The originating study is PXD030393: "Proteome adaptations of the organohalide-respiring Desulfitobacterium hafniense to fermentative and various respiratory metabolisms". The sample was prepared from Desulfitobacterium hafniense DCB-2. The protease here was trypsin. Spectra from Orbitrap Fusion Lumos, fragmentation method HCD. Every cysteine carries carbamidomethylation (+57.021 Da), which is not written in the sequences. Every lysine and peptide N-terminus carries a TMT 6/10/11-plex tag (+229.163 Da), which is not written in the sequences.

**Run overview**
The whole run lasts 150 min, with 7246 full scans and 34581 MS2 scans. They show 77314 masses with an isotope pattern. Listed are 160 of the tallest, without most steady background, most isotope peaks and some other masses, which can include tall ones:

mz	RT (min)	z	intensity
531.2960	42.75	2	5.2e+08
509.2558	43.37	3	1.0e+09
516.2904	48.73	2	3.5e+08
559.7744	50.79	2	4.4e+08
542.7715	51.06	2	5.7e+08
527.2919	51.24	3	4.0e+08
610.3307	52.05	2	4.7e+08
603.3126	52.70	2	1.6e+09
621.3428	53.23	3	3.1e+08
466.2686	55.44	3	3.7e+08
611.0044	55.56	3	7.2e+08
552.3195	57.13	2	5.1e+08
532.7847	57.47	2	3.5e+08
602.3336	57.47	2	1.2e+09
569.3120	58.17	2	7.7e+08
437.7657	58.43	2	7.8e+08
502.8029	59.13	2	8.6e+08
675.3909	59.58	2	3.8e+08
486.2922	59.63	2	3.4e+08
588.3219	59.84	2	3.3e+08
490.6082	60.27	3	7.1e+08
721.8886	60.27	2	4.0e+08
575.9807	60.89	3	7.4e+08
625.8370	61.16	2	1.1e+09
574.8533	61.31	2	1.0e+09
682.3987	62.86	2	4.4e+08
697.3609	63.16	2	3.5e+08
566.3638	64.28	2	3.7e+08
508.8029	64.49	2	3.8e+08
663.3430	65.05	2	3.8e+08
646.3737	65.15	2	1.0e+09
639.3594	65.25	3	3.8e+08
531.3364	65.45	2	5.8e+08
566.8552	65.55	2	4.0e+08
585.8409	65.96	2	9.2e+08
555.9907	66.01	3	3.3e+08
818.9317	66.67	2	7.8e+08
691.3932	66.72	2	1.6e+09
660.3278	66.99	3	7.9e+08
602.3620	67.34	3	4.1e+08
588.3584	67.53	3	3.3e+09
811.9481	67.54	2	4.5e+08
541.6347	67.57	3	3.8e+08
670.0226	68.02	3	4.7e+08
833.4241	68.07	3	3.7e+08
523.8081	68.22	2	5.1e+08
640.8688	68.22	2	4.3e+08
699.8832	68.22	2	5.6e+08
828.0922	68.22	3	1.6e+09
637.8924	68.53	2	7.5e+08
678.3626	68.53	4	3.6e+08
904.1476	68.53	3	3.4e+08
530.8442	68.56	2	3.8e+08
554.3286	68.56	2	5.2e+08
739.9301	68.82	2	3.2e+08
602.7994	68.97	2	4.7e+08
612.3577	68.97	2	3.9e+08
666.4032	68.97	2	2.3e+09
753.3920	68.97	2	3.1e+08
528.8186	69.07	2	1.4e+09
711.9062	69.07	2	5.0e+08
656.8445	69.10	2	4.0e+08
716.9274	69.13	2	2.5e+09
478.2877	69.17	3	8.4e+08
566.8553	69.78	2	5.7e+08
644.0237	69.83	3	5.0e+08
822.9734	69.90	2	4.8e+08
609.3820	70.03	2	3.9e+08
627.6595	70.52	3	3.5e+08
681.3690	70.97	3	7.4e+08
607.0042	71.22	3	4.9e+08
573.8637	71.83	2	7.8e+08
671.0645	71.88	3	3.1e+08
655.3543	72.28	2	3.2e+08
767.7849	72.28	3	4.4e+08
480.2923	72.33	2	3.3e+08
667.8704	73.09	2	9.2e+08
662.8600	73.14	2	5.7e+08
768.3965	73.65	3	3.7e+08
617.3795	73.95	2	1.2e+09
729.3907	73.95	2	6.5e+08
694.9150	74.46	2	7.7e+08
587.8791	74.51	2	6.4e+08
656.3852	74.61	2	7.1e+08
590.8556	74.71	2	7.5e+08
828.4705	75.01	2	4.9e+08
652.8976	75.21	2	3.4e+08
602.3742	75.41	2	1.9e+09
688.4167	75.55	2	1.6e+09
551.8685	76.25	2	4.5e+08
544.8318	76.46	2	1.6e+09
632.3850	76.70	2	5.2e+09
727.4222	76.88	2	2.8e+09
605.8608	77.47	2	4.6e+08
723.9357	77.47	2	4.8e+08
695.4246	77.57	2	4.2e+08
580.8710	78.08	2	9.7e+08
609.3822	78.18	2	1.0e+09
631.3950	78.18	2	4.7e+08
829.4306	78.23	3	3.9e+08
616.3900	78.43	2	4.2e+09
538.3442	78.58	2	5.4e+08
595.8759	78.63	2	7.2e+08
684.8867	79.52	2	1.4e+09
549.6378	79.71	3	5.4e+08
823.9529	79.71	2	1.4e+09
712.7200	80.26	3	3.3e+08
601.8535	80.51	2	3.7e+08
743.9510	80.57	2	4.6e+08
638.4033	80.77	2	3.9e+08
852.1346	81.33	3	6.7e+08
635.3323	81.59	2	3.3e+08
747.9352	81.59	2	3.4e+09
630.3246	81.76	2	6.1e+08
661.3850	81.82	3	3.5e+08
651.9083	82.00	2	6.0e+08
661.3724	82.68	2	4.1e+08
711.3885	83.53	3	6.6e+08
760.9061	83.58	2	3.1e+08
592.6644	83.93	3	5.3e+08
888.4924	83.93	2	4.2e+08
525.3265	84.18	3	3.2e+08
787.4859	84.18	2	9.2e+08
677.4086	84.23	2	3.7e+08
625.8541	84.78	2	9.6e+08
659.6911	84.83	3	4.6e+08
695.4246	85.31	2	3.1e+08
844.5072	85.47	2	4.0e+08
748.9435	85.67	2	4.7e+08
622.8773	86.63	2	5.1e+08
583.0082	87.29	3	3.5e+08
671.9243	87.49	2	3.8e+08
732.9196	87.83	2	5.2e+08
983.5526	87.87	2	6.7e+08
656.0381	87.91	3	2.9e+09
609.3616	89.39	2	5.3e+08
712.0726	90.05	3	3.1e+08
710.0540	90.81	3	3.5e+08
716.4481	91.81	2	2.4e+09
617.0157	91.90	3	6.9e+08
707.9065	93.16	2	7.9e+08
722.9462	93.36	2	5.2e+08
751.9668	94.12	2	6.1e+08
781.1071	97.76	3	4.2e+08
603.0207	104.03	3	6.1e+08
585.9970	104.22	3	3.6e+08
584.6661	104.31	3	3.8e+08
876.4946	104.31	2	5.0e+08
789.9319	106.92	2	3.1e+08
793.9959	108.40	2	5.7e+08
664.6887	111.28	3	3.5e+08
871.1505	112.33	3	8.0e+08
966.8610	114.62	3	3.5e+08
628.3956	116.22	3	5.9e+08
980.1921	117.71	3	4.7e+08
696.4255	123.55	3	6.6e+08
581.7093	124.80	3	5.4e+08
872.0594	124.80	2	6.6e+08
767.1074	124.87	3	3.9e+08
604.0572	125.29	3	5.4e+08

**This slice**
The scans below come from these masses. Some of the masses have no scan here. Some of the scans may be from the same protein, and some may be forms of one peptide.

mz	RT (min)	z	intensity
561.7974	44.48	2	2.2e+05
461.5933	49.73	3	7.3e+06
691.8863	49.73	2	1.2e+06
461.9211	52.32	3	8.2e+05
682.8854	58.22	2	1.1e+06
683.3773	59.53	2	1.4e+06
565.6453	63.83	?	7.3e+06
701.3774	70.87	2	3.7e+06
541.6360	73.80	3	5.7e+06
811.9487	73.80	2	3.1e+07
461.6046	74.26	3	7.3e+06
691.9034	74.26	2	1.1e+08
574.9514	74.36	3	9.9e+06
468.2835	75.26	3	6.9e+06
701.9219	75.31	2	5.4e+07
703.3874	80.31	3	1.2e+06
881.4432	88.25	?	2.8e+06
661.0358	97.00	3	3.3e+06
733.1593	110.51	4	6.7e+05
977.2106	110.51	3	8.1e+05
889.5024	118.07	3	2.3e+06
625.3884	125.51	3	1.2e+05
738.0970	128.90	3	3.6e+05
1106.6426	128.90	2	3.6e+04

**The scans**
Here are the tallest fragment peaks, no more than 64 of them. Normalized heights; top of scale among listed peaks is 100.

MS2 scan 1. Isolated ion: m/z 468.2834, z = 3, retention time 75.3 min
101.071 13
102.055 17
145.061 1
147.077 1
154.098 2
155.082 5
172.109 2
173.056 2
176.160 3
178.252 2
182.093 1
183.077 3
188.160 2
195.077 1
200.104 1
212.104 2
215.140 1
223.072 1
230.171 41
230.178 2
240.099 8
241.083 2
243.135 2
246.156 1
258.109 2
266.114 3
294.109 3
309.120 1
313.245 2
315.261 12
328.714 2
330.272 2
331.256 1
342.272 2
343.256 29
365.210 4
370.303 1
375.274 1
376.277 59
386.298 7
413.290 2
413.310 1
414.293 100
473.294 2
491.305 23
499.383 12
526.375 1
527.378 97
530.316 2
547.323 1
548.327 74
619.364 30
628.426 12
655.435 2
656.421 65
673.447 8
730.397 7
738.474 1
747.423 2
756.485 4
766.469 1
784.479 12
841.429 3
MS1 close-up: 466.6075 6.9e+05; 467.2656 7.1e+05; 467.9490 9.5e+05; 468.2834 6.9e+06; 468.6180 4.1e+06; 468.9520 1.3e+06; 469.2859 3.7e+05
Labelled peaks: {"y1 +K": 376.277, "y2 +D": 491.305, "y2^2": 246.156, "y3 +G": 548.327, "y4 +A": 619.364, "y5 +Q": 747.423, "b1 +I": 343.256, "b2 +A": 414.293, "b3 +L": 527.378, "b4 +E": 656.421, "b5 +Q": 784.479, "y2-H2O": 473.294, "y3-H2O": 530.316, "y5-NH3": 730.397, "y5-H2O^2": 365.210, "b5-H2O": 766.469, "a1": 315.261, "a2": 386.298, "a3": 499.383, "a4": 628.426, "a5": 756.485, "int GD-CO": 145.061, "int QA-CO": 172.109, "int GD": 173.056, "int QA": 200.104, "int LE-CO": 215.140, "int EQ-H2O": 240.099, "int LE": 243.135, "int EQ": 258.109, "immonium Q": 101.071, "immonium E": 102.055, "whole tag": 230.171}
Leading candidate: IALEQAGDK
Certainty: 99%
Source protein: Bifunctional purine biosynthesis protein PurH (purH, B8FP05)

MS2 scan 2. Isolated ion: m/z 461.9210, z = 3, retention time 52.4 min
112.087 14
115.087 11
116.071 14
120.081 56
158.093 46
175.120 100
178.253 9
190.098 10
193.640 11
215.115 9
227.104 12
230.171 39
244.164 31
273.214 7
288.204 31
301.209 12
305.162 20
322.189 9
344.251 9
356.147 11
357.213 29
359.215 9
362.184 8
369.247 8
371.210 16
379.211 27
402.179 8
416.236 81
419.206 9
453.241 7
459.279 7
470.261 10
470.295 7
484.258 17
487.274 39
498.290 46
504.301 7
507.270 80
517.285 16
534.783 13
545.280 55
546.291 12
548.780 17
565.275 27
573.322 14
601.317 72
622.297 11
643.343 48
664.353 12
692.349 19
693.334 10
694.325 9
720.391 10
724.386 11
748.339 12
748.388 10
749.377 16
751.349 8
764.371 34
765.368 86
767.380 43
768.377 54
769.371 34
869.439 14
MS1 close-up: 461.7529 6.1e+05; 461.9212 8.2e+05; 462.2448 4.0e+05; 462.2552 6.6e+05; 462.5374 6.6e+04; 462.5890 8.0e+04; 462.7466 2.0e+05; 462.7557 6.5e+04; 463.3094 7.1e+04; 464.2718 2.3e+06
Labelled peaks: {"y1 +R": 175.120, "y2 +L": 288.204, "y4 +EE": 546.291, "y5 +P": 643.343, "y7 +PE": 869.439, "b1^2 +R": 193.640, "b4^2 +Q(+0.98)PE": 371.210, "b6^2 +PE": 484.258, "b7^2 +E": 548.780, "y1-NH3": 158.093, "b2-NH3": 498.290, "b4-NH3": 724.386, "int Q(+0.98)PE": 356.147, "immonium R-NH3": 112.087, "whole tag": 230.171}
Leading candidate: RQ(+0.98)PEPEELR
Certainty: 99%
Source protein: Bifunctional purine biosynthesis protein PurH (purH, B8FP05)

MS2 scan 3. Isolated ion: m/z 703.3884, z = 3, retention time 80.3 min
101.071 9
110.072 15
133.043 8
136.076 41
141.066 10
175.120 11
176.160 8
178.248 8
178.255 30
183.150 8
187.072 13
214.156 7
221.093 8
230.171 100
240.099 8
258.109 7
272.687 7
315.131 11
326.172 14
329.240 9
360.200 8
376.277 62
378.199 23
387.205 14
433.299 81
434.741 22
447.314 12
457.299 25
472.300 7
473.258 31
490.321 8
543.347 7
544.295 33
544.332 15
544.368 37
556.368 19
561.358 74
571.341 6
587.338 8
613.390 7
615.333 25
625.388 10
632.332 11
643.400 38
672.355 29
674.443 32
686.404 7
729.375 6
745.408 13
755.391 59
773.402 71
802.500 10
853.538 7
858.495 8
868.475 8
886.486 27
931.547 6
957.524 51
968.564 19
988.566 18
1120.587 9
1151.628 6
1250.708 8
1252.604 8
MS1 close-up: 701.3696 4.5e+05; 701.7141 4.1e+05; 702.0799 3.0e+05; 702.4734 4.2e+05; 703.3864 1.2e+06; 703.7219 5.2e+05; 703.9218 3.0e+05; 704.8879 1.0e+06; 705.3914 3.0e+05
Labelled peaks: {"y1 +K": 376.277, "y2 +G": 433.299, "y3 +Q": 561.358, "y4 +I": 674.443, "y5 +Q": 802.500, "y6 +E": 931.547, "y7 +G": 988.566, "y8 +Y": 1151.628, "b3 +GAD": 473.258, "b4 +A": 544.295, "b5 +A": 615.333, "b6 +G": 672.355, "b7 +T": 773.402, "b8 +L": 886.486, "b9 +A": 957.524, "b10 +Y": 1120.587, "y3-H2O": 543.347, "y3-NH3": 544.332, "b7-H2O": 755.391, "b8-H2O": 868.475, "a5": 587.338, "a7": 745.408, "a8": 858.495, "int AD": 187.072, "int YG": 221.093, "int EQ-H2O": 240.099, "int EQ": 258.109, "int GEQ": 315.131, "immonium Q": 101.071, "immonium Y": 136.076, "whole tag": 230.171}
Leading candidate: GADAAGTLAYGEQIQGK
Certainty: 99%
Source protein: Bifunctional purine biosynthesis protein PurH (purH, B8FP05)

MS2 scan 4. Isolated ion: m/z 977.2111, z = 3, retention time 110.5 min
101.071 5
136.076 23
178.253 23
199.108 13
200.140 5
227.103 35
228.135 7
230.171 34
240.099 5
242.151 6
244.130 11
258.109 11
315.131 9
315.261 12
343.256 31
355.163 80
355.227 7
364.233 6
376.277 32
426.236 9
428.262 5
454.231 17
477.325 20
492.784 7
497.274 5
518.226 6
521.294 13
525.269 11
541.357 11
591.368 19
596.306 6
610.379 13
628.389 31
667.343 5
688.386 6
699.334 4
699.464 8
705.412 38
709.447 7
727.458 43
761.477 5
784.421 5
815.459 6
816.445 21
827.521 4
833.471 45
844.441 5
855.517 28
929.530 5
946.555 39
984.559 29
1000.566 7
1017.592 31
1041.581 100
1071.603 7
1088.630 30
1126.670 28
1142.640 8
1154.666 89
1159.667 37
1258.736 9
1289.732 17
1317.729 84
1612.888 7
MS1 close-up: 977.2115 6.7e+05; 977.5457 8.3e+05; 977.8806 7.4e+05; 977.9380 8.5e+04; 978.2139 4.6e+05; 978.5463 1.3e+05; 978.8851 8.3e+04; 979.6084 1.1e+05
Labelled peaks: {"y1 +K": 376.277, "y2 +T": 477.325, "y3 +N": 591.368, "y4 +N": 705.412, "y5 +Q": 833.471, "y6 +I": 946.555, "y7 +A": 1017.592, "y8 +A": 1088.630, "y9 +A": 1159.667, "y10 +V": 1258.736, "y13 +PEQ": 1612.888, "b1 +L": 343.256, "b3 +PT": 541.357, "b4 +S": 628.389, "b5 +V": 727.458, "b6 +Q": 855.517, "b7 +E": 984.559, "b8 +G": 1041.581, "b9 +L": 1154.666, "b10 +Y": 1317.729, "y4-NH3": 688.386, "y5-H2O": 815.459, "y5-NH3": 816.445, "y6-NH3": 929.530, "y7-NH3": 1000.566, "y8-NH3": 1071.603, "y9-NH3": 1142.640, "b4-H2O": 610.379, "b5-H2O": 709.447, "a1": 315.261, "a5": 699.464, "a6": 827.521, "a9": 1126.670, "a10": 1289.732, "int PT": 199.108, "int VQ-CO": 200.140, "int PE": 227.103, "int VQ": 228.135, "int QE-H2O": 240.099, "int IQ": 242.151, "int QE": 258.109, "int QEG": 315.131, "int PEQ": 355.163, "int PEQV": 454.231, "int YPEQ": 518.226, "int PEQVA": 525.269, "int PEQVAA": 596.306, "immonium Q": 101.071, "immonium Y": 136.076, "whole tag": 230.171}
Leading candidate: LPTSVQEGLYPEQVAAAIQNNTK
Certainty: 99%
Source protein: cysteine desulfurase (Dhaf_1038, B8FZM4)

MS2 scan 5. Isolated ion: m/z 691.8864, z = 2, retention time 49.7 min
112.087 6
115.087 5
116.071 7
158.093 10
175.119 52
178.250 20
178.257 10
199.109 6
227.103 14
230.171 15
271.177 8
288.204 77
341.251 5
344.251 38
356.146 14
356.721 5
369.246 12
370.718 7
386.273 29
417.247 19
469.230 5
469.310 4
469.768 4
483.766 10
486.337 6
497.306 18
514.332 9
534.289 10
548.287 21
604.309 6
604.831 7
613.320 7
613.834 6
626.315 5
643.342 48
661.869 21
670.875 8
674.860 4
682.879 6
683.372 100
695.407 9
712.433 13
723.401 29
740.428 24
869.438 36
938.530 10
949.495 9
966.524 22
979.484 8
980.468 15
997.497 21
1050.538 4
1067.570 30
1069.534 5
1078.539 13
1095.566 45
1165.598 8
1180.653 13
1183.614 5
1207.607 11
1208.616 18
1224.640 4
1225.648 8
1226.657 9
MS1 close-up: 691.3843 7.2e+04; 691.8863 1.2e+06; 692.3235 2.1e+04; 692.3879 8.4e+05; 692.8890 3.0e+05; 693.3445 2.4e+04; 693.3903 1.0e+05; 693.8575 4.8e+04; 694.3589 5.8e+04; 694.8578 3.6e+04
Against scan 2, this peptide measures about 0.98 Da lighter. Recurring here: scan 2's y1, y2, y5 and y7. Shifted by that mass, divided by the ion's charge: scan 2's b4^2 to 370.718, b6^2 to 483.766, b7^2 to 548.287.
Labelled peaks: {"y1 +R": 175.119, "y2 +L": 288.204, "y3 +E": 417.247, "y5 +PE": 643.342, "y7 +PE": 869.438, "y8 +Q": 997.497, "b1 +R": 386.273, "b2 +Q": 514.332, "b4 +PE": 740.428, "b4^2": 370.718, "b6 +PE": 966.524, "b6^2": 483.766, "b7 +E": 1095.566, "b7^2": 548.287, "b8^2 +L": 604.831, "y1-NH3": 158.093, "y2-NH3": 271.177, "y5-NH3": 626.315, "y8-H2O": 979.484, "y8-NH3": 980.468, "b2-NH3": 497.306, "b4-NH3": 723.401, "b6-NH3": 949.495, "b7-NH3": 1078.539, "a2": 486.337, "a4": 712.433, "a6": 938.530, "a7": 1067.570, "precursor-H2O^2": 682.879, "precursor-NH3^2": 683.372, "int PE-CO": 199.109, "int PE": 227.103, "int EPE": 356.146, "int PEEL": 469.230, "immonium R-NH3": 112.087, "whole tag": 230.171}
Leading candidate: RQPEPEELR
Certainty: 99%
Source protein: Bifunctional purine biosynthesis protein PurH (purH, B8FP05)

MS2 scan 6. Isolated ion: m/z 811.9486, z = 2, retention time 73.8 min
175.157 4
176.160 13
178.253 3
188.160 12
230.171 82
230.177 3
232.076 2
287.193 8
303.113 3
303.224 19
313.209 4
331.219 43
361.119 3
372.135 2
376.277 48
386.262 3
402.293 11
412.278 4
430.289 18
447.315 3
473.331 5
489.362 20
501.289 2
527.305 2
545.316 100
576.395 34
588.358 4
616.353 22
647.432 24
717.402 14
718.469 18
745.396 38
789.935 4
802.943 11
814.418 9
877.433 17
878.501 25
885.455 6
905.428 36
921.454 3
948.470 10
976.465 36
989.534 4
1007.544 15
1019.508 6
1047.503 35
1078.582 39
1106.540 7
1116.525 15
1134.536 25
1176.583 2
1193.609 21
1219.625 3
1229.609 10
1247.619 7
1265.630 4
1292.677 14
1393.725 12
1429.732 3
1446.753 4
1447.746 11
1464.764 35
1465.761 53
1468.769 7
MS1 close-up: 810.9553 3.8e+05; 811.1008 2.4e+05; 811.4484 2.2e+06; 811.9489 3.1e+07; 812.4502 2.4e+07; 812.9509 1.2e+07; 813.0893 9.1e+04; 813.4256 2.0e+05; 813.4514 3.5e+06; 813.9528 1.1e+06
Labelled peaks: {"y1 +K": 376.277, "y2 +L": 489.362, "y3 +S": 576.395, "y4 +A": 647.432, "y5 +A": 718.469, "y6 +C": 878.501, "y7 +E": 1007.544, "y8 +A": 1078.582, "y9 +D": 1193.609, "y10 +V": 1292.677, "b1 +T": 331.219, "b2 +V": 430.289, "b3 +D": 545.316, "b4 +A": 616.353, "b5 +E": 745.396, "b6 +C": 905.428, "b7 +A": 976.465, "b8 +A": 1047.503, "b9 +S": 1134.536, "b10 +L": 1247.619, "y7-H2O": 989.534, "y9-NH3": 1176.583, "b2-H2O": 412.278, "b3-H2O": 527.305, "b9-H2O": 1116.525, "b10-H2O": 1229.609, "a1": 303.224, "a2": 402.293, "a4": 588.358, "a5": 717.402, "a6": 877.433, "a7": 948.470, "a8": 1019.508, "a9": 1106.540, "a10": 1219.625, "precursor-H2O^2": 802.943, "int CA": 232.076, "int CAA": 303.113, "int AEC": 361.119, "whole tag": 230.171}
Leading candidate: TVDAECAASLK
Certainty: 99%
Source protein: Bifunctional purine biosynthesis protein PurH (purH, B8FP05)

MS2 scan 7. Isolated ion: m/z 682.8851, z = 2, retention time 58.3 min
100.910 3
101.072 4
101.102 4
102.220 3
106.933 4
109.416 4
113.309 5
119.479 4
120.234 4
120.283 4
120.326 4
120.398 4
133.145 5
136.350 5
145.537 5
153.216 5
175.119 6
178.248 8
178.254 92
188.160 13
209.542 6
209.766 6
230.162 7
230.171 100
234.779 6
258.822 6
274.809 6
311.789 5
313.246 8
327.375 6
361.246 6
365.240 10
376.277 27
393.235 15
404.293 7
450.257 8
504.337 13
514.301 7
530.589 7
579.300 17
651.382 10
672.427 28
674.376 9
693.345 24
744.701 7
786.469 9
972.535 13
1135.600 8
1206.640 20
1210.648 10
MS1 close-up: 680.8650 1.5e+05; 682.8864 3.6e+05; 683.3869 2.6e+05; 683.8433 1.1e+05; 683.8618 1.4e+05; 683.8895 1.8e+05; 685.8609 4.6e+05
Labelled peaks: {"y1 +K": 376.277, "y2 +Q": 504.337, "y4 +PA": 672.427, "y5 +N": 786.469, "y7 +GE": 972.535, "b1 +Y": 393.235, "b2 +G": 450.257, "b3 +E": 579.300, "b4 +N": 693.345, "a1": 365.240, "precursor-NH3^2": 674.376, "immonium Q": 101.072, "whole tag": 230.171}
Leading candidate: YGENPAQK
Certainty: 99%
Source protein: Bifunctional purine biosynthesis protein PurH (purH, B8FP05)

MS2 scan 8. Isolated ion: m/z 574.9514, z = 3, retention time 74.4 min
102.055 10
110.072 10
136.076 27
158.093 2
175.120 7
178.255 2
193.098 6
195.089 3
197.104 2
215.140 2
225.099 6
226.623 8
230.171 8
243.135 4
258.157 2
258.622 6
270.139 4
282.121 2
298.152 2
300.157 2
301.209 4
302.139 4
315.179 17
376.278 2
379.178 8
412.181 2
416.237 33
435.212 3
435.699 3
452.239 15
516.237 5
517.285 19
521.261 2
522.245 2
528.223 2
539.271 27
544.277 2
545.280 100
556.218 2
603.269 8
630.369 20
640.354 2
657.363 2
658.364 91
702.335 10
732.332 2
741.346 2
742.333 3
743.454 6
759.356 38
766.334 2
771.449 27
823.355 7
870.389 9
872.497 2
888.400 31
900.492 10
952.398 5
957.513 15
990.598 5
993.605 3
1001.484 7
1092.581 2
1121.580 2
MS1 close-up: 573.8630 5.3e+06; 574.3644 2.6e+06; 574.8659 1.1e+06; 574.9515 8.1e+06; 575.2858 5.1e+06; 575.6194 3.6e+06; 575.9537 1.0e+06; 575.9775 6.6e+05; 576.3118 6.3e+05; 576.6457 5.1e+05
Labelled peaks: {"y1 +R": 175.120, "y3 +GM(+15.99)": 379.178, "y4 +H": 516.237, "y4^2": 258.622, "y5 +S": 603.269, "y5^2": 302.139, "y6 +Y": 766.334, "y7 +G": 823.355, "y7^2": 412.181, "y8 +E": 952.398, "b1 +A": 301.209, "b2 +D": 416.237, "b3 +E": 545.280, "b4 +L": 658.364, "b5 +L": 771.449, "b6 +E": 900.492, "b7 +G": 957.513, "y1-NH3": 158.093, "y2-CH4SO": 258.157, "y3-CH4SO": 315.179, "y4-CH4SO": 452.239, "y4-CH4SO^2": 226.623, "y5-CH4SO": 539.271, "y5-CH4SO^2": 270.139, "y6-CH4SO": 702.335, "y7-CH4SO": 759.356, "y8-CH4SO": 888.400, "y9-CH4SO": 1001.484, "b4-H2O": 640.354, "a3": 517.285, "a4": 630.369, "a5": 743.454, "a6": 872.497, "int HG": 195.089, "int SH-CO": 197.104, "int EL-CO": 215.140, "int SH": 225.099, "int EL": 243.135, "int SHG": 282.121, "int LEG": 300.157, "immonium E": 102.055, "immonium H": 110.072, "immonium Y": 136.076, "whole tag": 230.171}
Leading candidate: ADELLEGYSHGM(+15.99)R
Certainty: 99%
Source protein: ABC transporter related (Dhaf_2557, B8FV75)

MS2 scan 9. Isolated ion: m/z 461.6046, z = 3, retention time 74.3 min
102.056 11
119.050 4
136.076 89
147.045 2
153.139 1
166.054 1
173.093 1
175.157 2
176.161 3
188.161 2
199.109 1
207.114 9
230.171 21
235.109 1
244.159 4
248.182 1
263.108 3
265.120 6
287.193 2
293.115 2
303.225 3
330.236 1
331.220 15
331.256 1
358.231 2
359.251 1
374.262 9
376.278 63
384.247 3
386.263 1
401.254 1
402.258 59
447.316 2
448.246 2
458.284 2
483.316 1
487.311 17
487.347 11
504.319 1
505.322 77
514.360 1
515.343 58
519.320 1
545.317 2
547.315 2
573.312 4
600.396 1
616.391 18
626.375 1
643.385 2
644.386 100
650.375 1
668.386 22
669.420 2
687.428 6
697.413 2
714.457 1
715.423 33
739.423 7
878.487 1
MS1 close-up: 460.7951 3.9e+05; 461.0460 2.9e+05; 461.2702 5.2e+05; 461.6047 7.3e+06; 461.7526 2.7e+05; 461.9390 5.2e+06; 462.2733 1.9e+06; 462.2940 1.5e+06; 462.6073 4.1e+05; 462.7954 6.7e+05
Labelled peaks: {"y1 +K": 376.278, "y2 +E": 505.322, "y3 +Y": 668.386, "y4 +A": 739.423, "b1 +T": 331.220, "b2 +A": 402.258, "b3 +L": 515.343, "b4 +E": 644.386, "b5 +A": 715.423, "b6 +Y": 878.487, "y1-NH3": 359.251, "y2-H2O": 487.311, "y2-H2O^2": 244.159, "y3-H2O": 650.375, "b2-H2O": 384.247, "b4-H2O": 626.375, "b5-H2O": 697.413, "a1": 303.225, "a2": 374.262, "a3": 487.347, "a4": 616.391, "a5": 687.428, "int AY-CO": 207.114, "int AY": 235.109, "int YE-CO": 265.120, "int YE": 293.115, "immonium E": 102.056, "immonium Y": 136.076, "whole tag": 230.171}
Leading candidate: TALEAYEK
Certainty: 99%
Source protein: Bifunctional purine biosynthesis protein PurH (purH, B8FP05)

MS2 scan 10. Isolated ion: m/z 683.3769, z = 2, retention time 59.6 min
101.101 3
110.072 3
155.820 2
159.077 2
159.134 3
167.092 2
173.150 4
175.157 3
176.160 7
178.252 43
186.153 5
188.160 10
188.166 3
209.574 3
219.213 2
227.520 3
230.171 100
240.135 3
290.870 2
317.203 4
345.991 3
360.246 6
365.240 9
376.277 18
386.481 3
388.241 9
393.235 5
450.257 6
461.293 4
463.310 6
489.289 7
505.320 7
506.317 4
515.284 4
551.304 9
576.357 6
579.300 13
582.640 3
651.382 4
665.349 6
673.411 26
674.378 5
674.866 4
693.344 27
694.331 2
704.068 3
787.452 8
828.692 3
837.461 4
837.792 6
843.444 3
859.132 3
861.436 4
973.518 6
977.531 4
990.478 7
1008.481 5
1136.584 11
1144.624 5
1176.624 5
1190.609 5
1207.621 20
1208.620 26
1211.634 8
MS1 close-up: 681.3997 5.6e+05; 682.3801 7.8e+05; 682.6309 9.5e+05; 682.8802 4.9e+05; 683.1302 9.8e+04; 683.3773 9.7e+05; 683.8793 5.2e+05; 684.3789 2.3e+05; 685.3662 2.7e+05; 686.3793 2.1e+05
Against scan 7, the neutral mass is about 0.98 Da heavier. Recurring here: scan 7's b1, b2, b3, b4 and y1. Shifted by that mass: scan 7's y2 to 505.320, y4 to 673.411, y5 to 787.452, y7 to 973.518.
Labelled peaks: {"y1 +K": 376.277, "y2 +Q(+0.98)": 505.320, "y3 +A": 576.357, "y4 +P": 673.411, "y5 +N": 787.452, "y7 +GE": 973.518, "b1 +Y": 393.235, "b2 +G": 450.257, "b3 +E": 579.300, "b4 +N": 693.344, "b6 +PA": 861.436, "b7 +Q(+0.98)": 990.478, "a1": 365.240, "a3": 551.304, "a4": 665.349, "precursor-H2O^2": 674.378, "precursor-NH3^2": 674.866, "whole tag": 230.171}
Leading candidate: YGENPAQ(+0.98)K
Certainty: 99%
Source protein: Bifunctional purine biosynthesis protein PurH (purH, B8FP05)

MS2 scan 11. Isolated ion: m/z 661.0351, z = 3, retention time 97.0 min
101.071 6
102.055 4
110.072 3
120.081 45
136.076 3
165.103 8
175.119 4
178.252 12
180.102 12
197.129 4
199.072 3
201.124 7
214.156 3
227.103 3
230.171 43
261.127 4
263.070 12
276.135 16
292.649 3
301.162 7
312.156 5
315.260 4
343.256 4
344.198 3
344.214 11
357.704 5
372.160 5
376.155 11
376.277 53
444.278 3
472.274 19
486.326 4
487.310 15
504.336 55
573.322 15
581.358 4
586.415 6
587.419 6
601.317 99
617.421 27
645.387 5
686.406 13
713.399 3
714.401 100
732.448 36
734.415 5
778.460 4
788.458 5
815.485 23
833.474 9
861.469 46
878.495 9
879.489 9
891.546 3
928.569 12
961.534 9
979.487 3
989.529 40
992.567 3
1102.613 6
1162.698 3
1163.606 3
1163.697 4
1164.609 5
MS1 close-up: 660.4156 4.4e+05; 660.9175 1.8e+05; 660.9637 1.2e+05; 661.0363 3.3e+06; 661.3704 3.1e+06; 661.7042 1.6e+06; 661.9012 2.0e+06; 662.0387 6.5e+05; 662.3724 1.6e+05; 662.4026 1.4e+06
Labelled peaks: {"y1 +K": 376.277, "y2 +Q": 504.336, "y3 +L": 617.421, "y4 +D": 732.448, "y5 +M(+15.99)": 879.489, "y6 +L": 992.567, "b1 +N": 344.214, "b2 +Q": 472.274, "b3 +E": 601.317, "b4 +I": 714.401, "b5 +F": 861.469, "b6 +Q": 989.529, "b7 +L": 1102.613, "y2-H2O": 486.326, "y2-NH3": 487.310, "y5-CH4SO": 815.485, "y6-CH4SO": 928.569, "a2": 444.278, "a3": 573.322, "a4": 686.406, "a5": 833.474, "a6": 961.534, "int LM(+15.99)": 261.127, "int M(+15.99)D": 263.070, "int FQ": 276.135, "int LM(+15.99)D": 376.155, "immonium Q": 101.071, "immonium E": 102.055, "immonium F": 120.081, "whole tag": 230.171}
Leading candidate: NQEIFQLM(+15.99)DLQK
Certainty: 99%
Source protein: Mg2 transporter protein CorA family protein (Dhaf_3494, B8FQ51)

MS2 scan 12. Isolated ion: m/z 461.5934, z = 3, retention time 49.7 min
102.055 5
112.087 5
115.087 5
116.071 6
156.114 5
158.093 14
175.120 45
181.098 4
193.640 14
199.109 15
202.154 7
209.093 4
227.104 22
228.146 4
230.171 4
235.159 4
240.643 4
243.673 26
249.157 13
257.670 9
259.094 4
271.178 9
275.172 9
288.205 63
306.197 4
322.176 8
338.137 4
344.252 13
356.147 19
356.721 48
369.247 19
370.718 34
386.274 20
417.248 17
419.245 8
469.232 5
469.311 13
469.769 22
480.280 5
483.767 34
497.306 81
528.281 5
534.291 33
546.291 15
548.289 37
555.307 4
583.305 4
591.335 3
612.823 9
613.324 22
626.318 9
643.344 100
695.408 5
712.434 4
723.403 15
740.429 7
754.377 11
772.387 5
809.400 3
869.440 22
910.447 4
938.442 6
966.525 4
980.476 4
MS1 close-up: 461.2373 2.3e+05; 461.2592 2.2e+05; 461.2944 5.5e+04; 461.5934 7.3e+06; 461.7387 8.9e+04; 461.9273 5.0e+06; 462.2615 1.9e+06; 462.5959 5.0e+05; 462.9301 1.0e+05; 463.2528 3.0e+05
The same neutral mass as scan 5, in a different charge state and at about the same time. Recurring here: scan 5's b6, b6^2, b7^2, y1, y2, y3, y5 and y7.
Labelled peaks: {"y1 +R": 175.120, "y2 +L": 288.205, "y3 +E": 417.248, "y4 +E": 546.291, "y5 +P": 643.344, "y5^2": 322.176, "y6 +E": 772.387, "y7 +P": 869.440, "b1 +R": 386.274, "b1^2": 193.640, "b2^2 +Q": 257.670, "b3^2 +P": 306.197, "b4 +E": 740.429, "b4^2": 370.718, "b5^2 +P": 419.245, "b6 +E": 966.525, "b6^2": 483.767, "b7^2 +E": 548.289, "y1-NH3": 158.093, "y2-NH3": 271.178, "y4-H2O": 528.281, "y5-NH3": 626.318, "y6-H2O": 754.377, "y8-NH3": 980.476, "b2-NH3": 497.306, "b2-NH3^2": 249.157, "b4-NH3": 723.403, "a4": 712.434, "int PE-CO": 199.109, "int PE-H2O": 209.093, "int PE": 227.104, "int EE": 259.094, "int EPE-H2O": 338.137, "int EPE": 356.147, "int PEEL": 469.232, "immonium E": 102.055, "immonium R-NH3": 112.087, "whole tag": 230.171}
Leading candidate: RQPEPEELR
Certainty: 99%
Source protein: Bifunctional purine biosynthesis protein PurH (purH, B8FP05)

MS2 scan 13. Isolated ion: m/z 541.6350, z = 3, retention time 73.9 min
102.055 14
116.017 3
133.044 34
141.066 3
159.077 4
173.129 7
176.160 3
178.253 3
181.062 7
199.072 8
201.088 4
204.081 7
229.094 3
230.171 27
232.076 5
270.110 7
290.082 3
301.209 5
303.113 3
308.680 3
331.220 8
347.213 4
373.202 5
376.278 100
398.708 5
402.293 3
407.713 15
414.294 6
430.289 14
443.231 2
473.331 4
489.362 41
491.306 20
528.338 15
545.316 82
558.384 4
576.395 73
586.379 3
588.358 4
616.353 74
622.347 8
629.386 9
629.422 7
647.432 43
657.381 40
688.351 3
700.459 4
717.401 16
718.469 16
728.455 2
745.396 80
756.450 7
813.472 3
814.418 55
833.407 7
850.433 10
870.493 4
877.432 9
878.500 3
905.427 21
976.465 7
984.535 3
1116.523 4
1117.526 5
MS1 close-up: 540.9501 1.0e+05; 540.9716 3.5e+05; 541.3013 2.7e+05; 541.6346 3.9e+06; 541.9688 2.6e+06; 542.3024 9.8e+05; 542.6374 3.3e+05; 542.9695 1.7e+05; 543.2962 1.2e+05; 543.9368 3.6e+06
Same neutral mass as scan 6, at another charge and at about the same time. Shared peaks include that scan's b6, b7, y1, y2, y3, y4, y5 and y6.
Labelled peaks: {"y1 +K": 376.278, "y2 +L": 489.362, "y3 +S": 576.395, "y4 +A": 647.432, "y5 +A": 718.469, "y6 +C": 878.500, "b1 +T": 331.220, "b2 +V": 430.289, "b3 +D": 545.316, "b4 +A": 616.353, "b5 +E": 745.396, "b6 +C": 905.427, "b7 +A": 976.465, "y3-H2O": 558.384, "y4-H2O": 629.422, "y5-H2O": 700.459, "b9-H2O": 1116.523, "a2": 402.293, "a4": 588.358, "a5": 717.401, "a6": 877.432, "int AS-H2O": 141.066, "int AS": 159.077, "int AE": 201.088, "int CA-CO": 204.081, "int CA": 232.076, "int EC": 290.082, "int CAA": 303.113, "immonium E": 102.055, "immonium C(cam)": 133.044, "whole tag": 230.171, "b9-H2O iso1": 1117.526}
Leading candidate: TVDAECAASLK
Certainty: 99%
Source protein: Bifunctional purine biosynthesis protein PurH (purH, B8FP05)

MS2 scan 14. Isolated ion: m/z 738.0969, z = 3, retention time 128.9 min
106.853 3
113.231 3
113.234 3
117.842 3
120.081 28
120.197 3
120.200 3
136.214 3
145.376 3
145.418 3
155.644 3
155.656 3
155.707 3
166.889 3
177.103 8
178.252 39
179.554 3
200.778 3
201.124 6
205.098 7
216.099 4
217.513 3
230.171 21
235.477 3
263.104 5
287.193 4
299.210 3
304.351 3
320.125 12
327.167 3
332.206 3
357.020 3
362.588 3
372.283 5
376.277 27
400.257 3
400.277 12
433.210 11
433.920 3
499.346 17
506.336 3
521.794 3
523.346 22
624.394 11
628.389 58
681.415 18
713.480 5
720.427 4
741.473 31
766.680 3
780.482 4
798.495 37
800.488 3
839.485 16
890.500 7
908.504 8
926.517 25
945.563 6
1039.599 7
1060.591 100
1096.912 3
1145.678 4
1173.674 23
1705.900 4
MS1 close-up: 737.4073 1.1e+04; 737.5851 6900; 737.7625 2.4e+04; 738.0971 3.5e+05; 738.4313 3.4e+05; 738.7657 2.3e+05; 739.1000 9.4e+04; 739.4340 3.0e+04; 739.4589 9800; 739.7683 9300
Labelled peaks: {"y1 +K": 376.277, "y2 +F": 523.346, "y3 +T": 624.394, "y4 +G": 681.415, "y6 +TG": 839.485, "y7 +S": 926.517, "y8 +I": 1039.599, "b1 +G": 287.193, "b2 +L": 400.277, "b3 +V": 499.346, "b4 +E": 628.389, "b5 +L": 741.473, "b6 +G": 798.495, "b7 +F": 945.563, "b8 +D": 1060.591, "b9 +L": 1173.674, "y4-H2O^2": 332.206, "y5-H2O": 720.427, "y7-H2O": 908.504, "b6-H2O": 780.482, "a2": 372.283, "a5": 713.480, "a9": 1145.678, "int GF-CO": 177.103, "int IS": 201.124, "int GF": 205.098, "int TGG": 216.099, "int FD": 263.104, "int GFD": 320.125, "int LGFD": 433.210, "immonium F": 120.081, "whole tag": 230.171}
Leading candidate: GLVELGFDLISTGGTFK
Certainty: 99%
Source protein: Bifunctional purine biosynthesis protein PurH (purH, B8FP05)

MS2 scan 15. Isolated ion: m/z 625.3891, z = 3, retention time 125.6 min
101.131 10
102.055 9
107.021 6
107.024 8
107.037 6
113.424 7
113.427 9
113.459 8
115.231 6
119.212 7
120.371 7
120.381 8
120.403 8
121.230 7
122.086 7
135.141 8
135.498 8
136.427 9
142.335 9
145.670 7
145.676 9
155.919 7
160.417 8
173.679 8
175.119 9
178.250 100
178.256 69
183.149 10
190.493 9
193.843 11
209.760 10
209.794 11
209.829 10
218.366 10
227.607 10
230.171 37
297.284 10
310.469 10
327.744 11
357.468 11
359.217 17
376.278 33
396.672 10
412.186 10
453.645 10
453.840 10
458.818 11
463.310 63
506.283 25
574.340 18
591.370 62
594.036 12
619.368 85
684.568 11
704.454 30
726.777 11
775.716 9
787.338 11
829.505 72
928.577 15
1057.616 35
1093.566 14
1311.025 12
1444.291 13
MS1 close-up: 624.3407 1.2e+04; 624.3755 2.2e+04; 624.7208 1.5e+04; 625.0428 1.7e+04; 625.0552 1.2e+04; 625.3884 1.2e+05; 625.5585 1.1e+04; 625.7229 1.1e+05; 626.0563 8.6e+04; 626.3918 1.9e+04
Labelled peaks: {"y1 +K": 376.278, "y2 +S": 463.310, "y3 +Q": 591.370, "y4 +L": 704.454, "b1 +E": 359.217, "b2 +F": 506.283, "b3 +I": 619.368, "b5 +PL": 829.505, "b6 +V": 928.577, "b7 +E": 1057.616, "y3-NH3": 574.340, "immonium E": 102.055, "whole tag": 230.171}
Leading candidate: EFIPLVEILQSK
Certainty: 99%
Source protein: Hydrogenase large subunit domain protein (Dhaf_0813, B8FWZ0)

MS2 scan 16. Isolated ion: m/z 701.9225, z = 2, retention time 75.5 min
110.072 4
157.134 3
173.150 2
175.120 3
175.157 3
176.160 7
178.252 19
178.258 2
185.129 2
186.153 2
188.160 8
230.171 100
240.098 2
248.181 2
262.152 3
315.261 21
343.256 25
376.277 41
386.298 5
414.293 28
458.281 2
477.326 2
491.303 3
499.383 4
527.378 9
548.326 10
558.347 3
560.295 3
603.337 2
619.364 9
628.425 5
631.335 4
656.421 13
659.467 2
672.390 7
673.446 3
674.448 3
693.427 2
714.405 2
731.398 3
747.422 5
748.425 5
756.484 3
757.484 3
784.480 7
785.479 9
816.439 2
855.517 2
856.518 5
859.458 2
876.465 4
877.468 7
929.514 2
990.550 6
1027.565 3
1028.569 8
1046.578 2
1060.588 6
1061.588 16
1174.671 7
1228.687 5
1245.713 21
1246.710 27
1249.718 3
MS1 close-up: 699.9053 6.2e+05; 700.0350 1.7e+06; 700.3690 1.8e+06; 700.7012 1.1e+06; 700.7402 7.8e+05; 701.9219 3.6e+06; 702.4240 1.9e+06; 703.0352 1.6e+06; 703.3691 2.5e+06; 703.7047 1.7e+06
The same neutral mass as scan 1, at another charge and at about the same time. The peaks in common include scan 1's b3, b4, b5, y1, y2, y3, y4 and y5.
Labelled peaks: {"y1 +K": 376.277, "y2 +D": 491.303, "y3 +G": 548.326, "y4 +A": 619.364, "y5 +Q": 747.422, "y6 +E": 876.465, "y8 +AL": 1060.588, "b1 +I": 343.256, "b2 +A": 414.293, "b3 +L": 527.378, "b4 +E": 656.421, "b5 +Q": 784.480, "b6 +A": 855.517, "b8 +GD": 1027.565, "a1": 315.261, "a2": 386.298, "a3": 499.383, "a4": 628.425, "a5": 756.484, "whole tag": 230.171}
Leading candidate: IALEQAGDK
Certainty: 99%
Source protein: Bifunctional purine biosynthesis protein PurH (purH, B8FP05)

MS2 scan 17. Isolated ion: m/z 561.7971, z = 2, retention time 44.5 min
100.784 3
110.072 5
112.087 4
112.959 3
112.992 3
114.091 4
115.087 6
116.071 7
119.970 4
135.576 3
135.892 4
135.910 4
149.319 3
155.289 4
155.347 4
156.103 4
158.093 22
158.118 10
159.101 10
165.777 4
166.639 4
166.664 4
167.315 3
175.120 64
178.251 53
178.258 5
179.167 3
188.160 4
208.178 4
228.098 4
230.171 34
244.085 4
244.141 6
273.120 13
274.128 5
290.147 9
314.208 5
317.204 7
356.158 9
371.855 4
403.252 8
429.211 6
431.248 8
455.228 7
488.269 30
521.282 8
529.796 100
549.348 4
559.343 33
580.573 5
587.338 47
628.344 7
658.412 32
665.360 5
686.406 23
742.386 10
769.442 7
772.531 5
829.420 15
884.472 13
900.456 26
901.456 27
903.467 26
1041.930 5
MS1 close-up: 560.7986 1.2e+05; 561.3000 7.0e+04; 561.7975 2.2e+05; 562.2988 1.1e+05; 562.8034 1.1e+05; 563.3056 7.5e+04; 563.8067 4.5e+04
Labelled peaks: {"y1 +R": 175.120, "y2 +D": 290.147, "b1 +S": 317.204, "b2 +N": 431.248, "b3 +G": 488.269, "b4 +V": 587.338, "b5 +V": 686.406, "y1-NH3": 158.093, "y2-NH3": 273.120, "y6-CH4SO": 628.344, "y7-CH4SO": 742.386, "b6-CH4SO": 769.442, "b7-CH4SO": 884.472, "a2": 403.252, "a4": 559.343, "a5": 658.412, "precursor-CH4SO^2": 529.796, "immonium R-NH3": 112.087, "whole tag": 230.171}
Leading candidate: SNGVVM(+15.99)DR
Certainty: 99%
Source protein: Mg2 transporter protein CorA family protein (Dhaf_3494, B8FQ51)

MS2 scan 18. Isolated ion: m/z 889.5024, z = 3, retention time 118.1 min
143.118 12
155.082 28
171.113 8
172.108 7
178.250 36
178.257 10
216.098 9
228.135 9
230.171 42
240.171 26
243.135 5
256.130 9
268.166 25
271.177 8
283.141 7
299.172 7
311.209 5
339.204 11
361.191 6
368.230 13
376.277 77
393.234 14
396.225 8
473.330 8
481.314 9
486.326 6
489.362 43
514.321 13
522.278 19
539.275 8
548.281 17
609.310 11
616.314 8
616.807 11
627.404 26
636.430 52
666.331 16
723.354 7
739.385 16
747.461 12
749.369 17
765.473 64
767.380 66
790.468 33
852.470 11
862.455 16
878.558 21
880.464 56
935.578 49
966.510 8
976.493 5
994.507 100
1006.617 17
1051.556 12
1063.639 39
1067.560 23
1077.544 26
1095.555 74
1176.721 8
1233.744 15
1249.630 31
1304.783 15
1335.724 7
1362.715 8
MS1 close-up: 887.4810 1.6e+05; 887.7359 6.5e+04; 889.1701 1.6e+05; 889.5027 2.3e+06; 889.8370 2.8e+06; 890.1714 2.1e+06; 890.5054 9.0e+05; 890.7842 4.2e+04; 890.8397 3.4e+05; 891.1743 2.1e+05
Labelled peaks: {"y1 +K": 376.277, "y2 +I": 489.362, "y3 +F": 636.430, "y4 +E": 765.473, "y5 +I": 878.558, "y6 +G": 935.578, "y7 +A": 1006.617, "y8 +G": 1063.639, "y9 +L": 1176.721, "y10 +G": 1233.744, "y11 +A": 1304.783, "b1 +Y": 393.234, "b2 +E": 522.278, "b3 +S": 609.310, "b4 +G": 666.331, "b5 +T": 767.380, "b6 +L": 880.464, "b7 +N": 994.507, "b8 +T": 1095.555, "b10 +PG": 1249.630, "b11 +I": 1362.715, "y4-H2O": 747.461, "b5-H2O": 749.369, "b6-H2O": 862.455, "b7-H2O": 976.493, "b8-H2O": 1077.544, "a5": 739.385, "a6": 852.470, "a7": 966.510, "a8": 1067.560, "int GI-CO": 143.118, "int PG": 155.082, "int GI": 171.113, "int NT": 216.098, "int LN": 228.135, "int IE": 243.135, "int TPG": 256.130, "int PGI": 268.166, "int GIAG": 299.172, "int PGIA": 339.204, "int PGIAG": 396.225, "whole tag": 230.171}
Leading candidate: YESGTLNTPGIAGLGAGIEFIK
Certainty: 99%
Source protein: cysteine desulfurase (Dhaf_1038, B8FZM4)

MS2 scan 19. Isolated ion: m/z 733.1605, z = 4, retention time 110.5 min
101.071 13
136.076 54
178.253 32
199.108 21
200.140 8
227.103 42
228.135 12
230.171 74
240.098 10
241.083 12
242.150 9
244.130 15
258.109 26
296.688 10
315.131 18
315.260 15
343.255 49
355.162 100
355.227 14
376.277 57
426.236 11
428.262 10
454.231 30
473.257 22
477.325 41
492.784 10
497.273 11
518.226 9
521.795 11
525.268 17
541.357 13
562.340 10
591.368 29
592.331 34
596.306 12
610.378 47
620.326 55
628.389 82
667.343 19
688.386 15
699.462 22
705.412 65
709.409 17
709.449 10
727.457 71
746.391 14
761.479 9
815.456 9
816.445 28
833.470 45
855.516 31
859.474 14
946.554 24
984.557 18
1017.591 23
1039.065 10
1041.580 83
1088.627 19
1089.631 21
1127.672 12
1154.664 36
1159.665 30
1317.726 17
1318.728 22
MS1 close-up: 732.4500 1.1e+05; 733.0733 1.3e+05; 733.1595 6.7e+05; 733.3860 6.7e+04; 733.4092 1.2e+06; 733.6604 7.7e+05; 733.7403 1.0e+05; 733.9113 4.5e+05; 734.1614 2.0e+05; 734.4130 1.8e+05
The same neutral mass as scan 4, in a different charge state and at about the same time. The peaks in common include scan 4's y2, y3, y4, y5, y6, y7, y8 and y9.
Labelled peaks: {"y1 +K": 376.277, "y2 +T": 477.325, "y3 +N": 591.368, "y4 +N": 705.412, "y5 +Q": 833.470, "y6 +I": 946.554, "y7 +A": 1017.591, "y8 +A": 1088.627, "y9 +A": 1159.665, "b1 +L": 343.255, "b3 +PT": 541.357, "b4 +S": 628.389, "b5 +V": 727.457, "b6 +Q": 855.516, "b7 +E": 984.557, "b8 +G": 1041.580, "b9 +L": 1154.664, "b10 +Y": 1317.726, "y4-NH3": 688.386, "y5-H2O": 815.456, "y5-NH3": 816.445, "b4-H2O": 610.378, "b5-H2O": 709.449, "a1": 315.260, "a5": 699.462, "int PT": 199.108, "int VQ-CO": 200.140, "int PE": 227.103, "int VQ": 228.135, "int QE-H2O": 240.098, "int IQ": 242.150, "int QE": 258.109, "int QEG": 315.131, "int PEQ": 355.162, "int PEQV": 454.231, "int YPEQ": 518.226, "int PEQVA": 525.268, "int PEQVAA": 596.306, "immonium Q": 101.071, "immonium Y": 136.076, "whole tag": 230.171, "y8 iso1": 1089.631, "b10 iso1": 1318.728}
Leading candidate: LPTSVQEGLYPEQVAAAIQNNTK
Certainty: 99%
Source protein: cysteine desulfurase (Dhaf_1038, B8FZM4)

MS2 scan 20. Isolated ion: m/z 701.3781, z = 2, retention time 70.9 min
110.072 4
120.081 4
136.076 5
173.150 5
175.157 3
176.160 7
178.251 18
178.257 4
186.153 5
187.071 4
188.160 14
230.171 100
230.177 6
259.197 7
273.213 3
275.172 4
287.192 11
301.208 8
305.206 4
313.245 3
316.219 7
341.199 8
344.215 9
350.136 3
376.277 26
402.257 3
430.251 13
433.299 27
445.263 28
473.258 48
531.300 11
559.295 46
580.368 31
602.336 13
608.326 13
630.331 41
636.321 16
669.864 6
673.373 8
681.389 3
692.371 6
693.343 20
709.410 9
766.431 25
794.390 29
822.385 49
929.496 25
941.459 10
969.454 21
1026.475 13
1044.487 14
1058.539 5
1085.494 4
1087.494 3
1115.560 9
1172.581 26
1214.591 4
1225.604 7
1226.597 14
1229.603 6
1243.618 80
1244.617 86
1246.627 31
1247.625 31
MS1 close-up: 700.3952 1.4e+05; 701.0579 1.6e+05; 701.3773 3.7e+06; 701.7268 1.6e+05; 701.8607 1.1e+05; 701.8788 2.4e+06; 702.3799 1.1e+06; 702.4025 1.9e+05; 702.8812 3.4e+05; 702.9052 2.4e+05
Labelled peaks: {"y1 +K": 376.277, "y2 +G": 433.299, "y3 +F": 580.368, "y4 +E": 709.410, "y5 +G": 766.431, "y6 +Y": 929.496, "y7 +E": 1058.539, "y8 +G": 1115.560, "b1 +G": 287.192, "b2 +G": 344.215, "b3 +E": 473.258, "b4 +Y": 636.321, "b5 +G": 693.343, "b6 +E": 822.385, "b7 +F": 969.454, "b8 +G": 1026.475, "a1": 259.197, "a2": 316.219, "a3": 445.263, "a4": 608.326, "a6": 794.390, "a7": 941.459, "precursor-H2O^2": 692.371, "int GEY": 350.136, "immonium F": 120.081, "immonium Y": 136.076, "whole tag": 230.171}
Leading candidate: GGEYGEFGK
Certainty: 99%
Source protein: NADH dehydrogenase (Quinone) (Dhaf_4285, B8FUM0)

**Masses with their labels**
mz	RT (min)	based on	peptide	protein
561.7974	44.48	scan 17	SNGVVM(+15.99)DR	Mg2 transporter protein CorA family protein (B8FQ51)
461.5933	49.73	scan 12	RQPEPEELR	purH
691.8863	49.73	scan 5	RQPEPEELR	purH
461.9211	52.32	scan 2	RQ(+0.98)PEPEELR	purH
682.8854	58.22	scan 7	YGENPAQK	purH
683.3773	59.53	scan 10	YGENPAQ(+0.98)K	purH
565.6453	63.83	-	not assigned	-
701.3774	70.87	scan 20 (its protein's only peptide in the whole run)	GGEYGEFGK	NADH dehydrogenase (Quinone) (B8FUM0) (rests on one peptide)
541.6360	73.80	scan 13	TVDAECAASLK	purH
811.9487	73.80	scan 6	TVDAECAASLK	purH
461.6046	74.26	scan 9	TALEAYEK	purH
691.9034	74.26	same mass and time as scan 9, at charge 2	TALEAYEK	purH
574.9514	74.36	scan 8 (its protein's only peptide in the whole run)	ADELLEGYSHGM(+15.99)R	ABC transporter related (B8FV75) (rests on one peptide)
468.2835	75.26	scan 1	IALEQAGDK	purH
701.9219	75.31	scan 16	IALEQAGDK	purH
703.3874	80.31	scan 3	GADAAGTLAYGEQIQGK	purH
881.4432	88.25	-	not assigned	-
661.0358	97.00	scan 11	NQEIFQLM(+15.99)DLQK	Mg2 transporter protein CorA family protein (B8FQ51)
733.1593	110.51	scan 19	LPTSVQEGLYPEQVAAAIQNNTK	cysteine desulfurase (B8FZM4)
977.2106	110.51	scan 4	LPTSVQEGLYPEQVAAAIQNNTK	cysteine desulfurase (B8FZM4)
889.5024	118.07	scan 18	YESGTLNTPGIAGLGAGIEFIK	cysteine desulfurase (B8FZM4)
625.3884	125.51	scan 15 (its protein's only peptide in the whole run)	EFIPLVEILQSK	Hydrogenase large subunit domain protein (B8FWZ0) (rests on one peptide)
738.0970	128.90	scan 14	GLVELGFDLISTGGTFK	purH
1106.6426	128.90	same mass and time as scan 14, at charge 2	GLVELGFDLISTGGTFK	purH

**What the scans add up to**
- Scans 1, 2, 3, 5, 6, 7, 9, 10, 12, 13, 14 and 16: 7 peptides of Bifunctional purine biosynthesis protein PurH (purH, B8FP05). These scans cover residues 21-37, 221-228, 234-250, 291-298, 317-327, 399-407 and 448-456 of its 518 residues.
- Scans 4, 18 and 19: 2 peptides of cysteine desulfurase (Dhaf_1038, B8FZM4). These scans cover residues 117-139 and 243-264 of its 382 residues.
- Scans 11 and 17: 2 peptides of Mg2 transporter protein CorA family protein (Dhaf_3494, B8FQ51). These scans cover residues 164-175 and 186-193 of its 316 residues.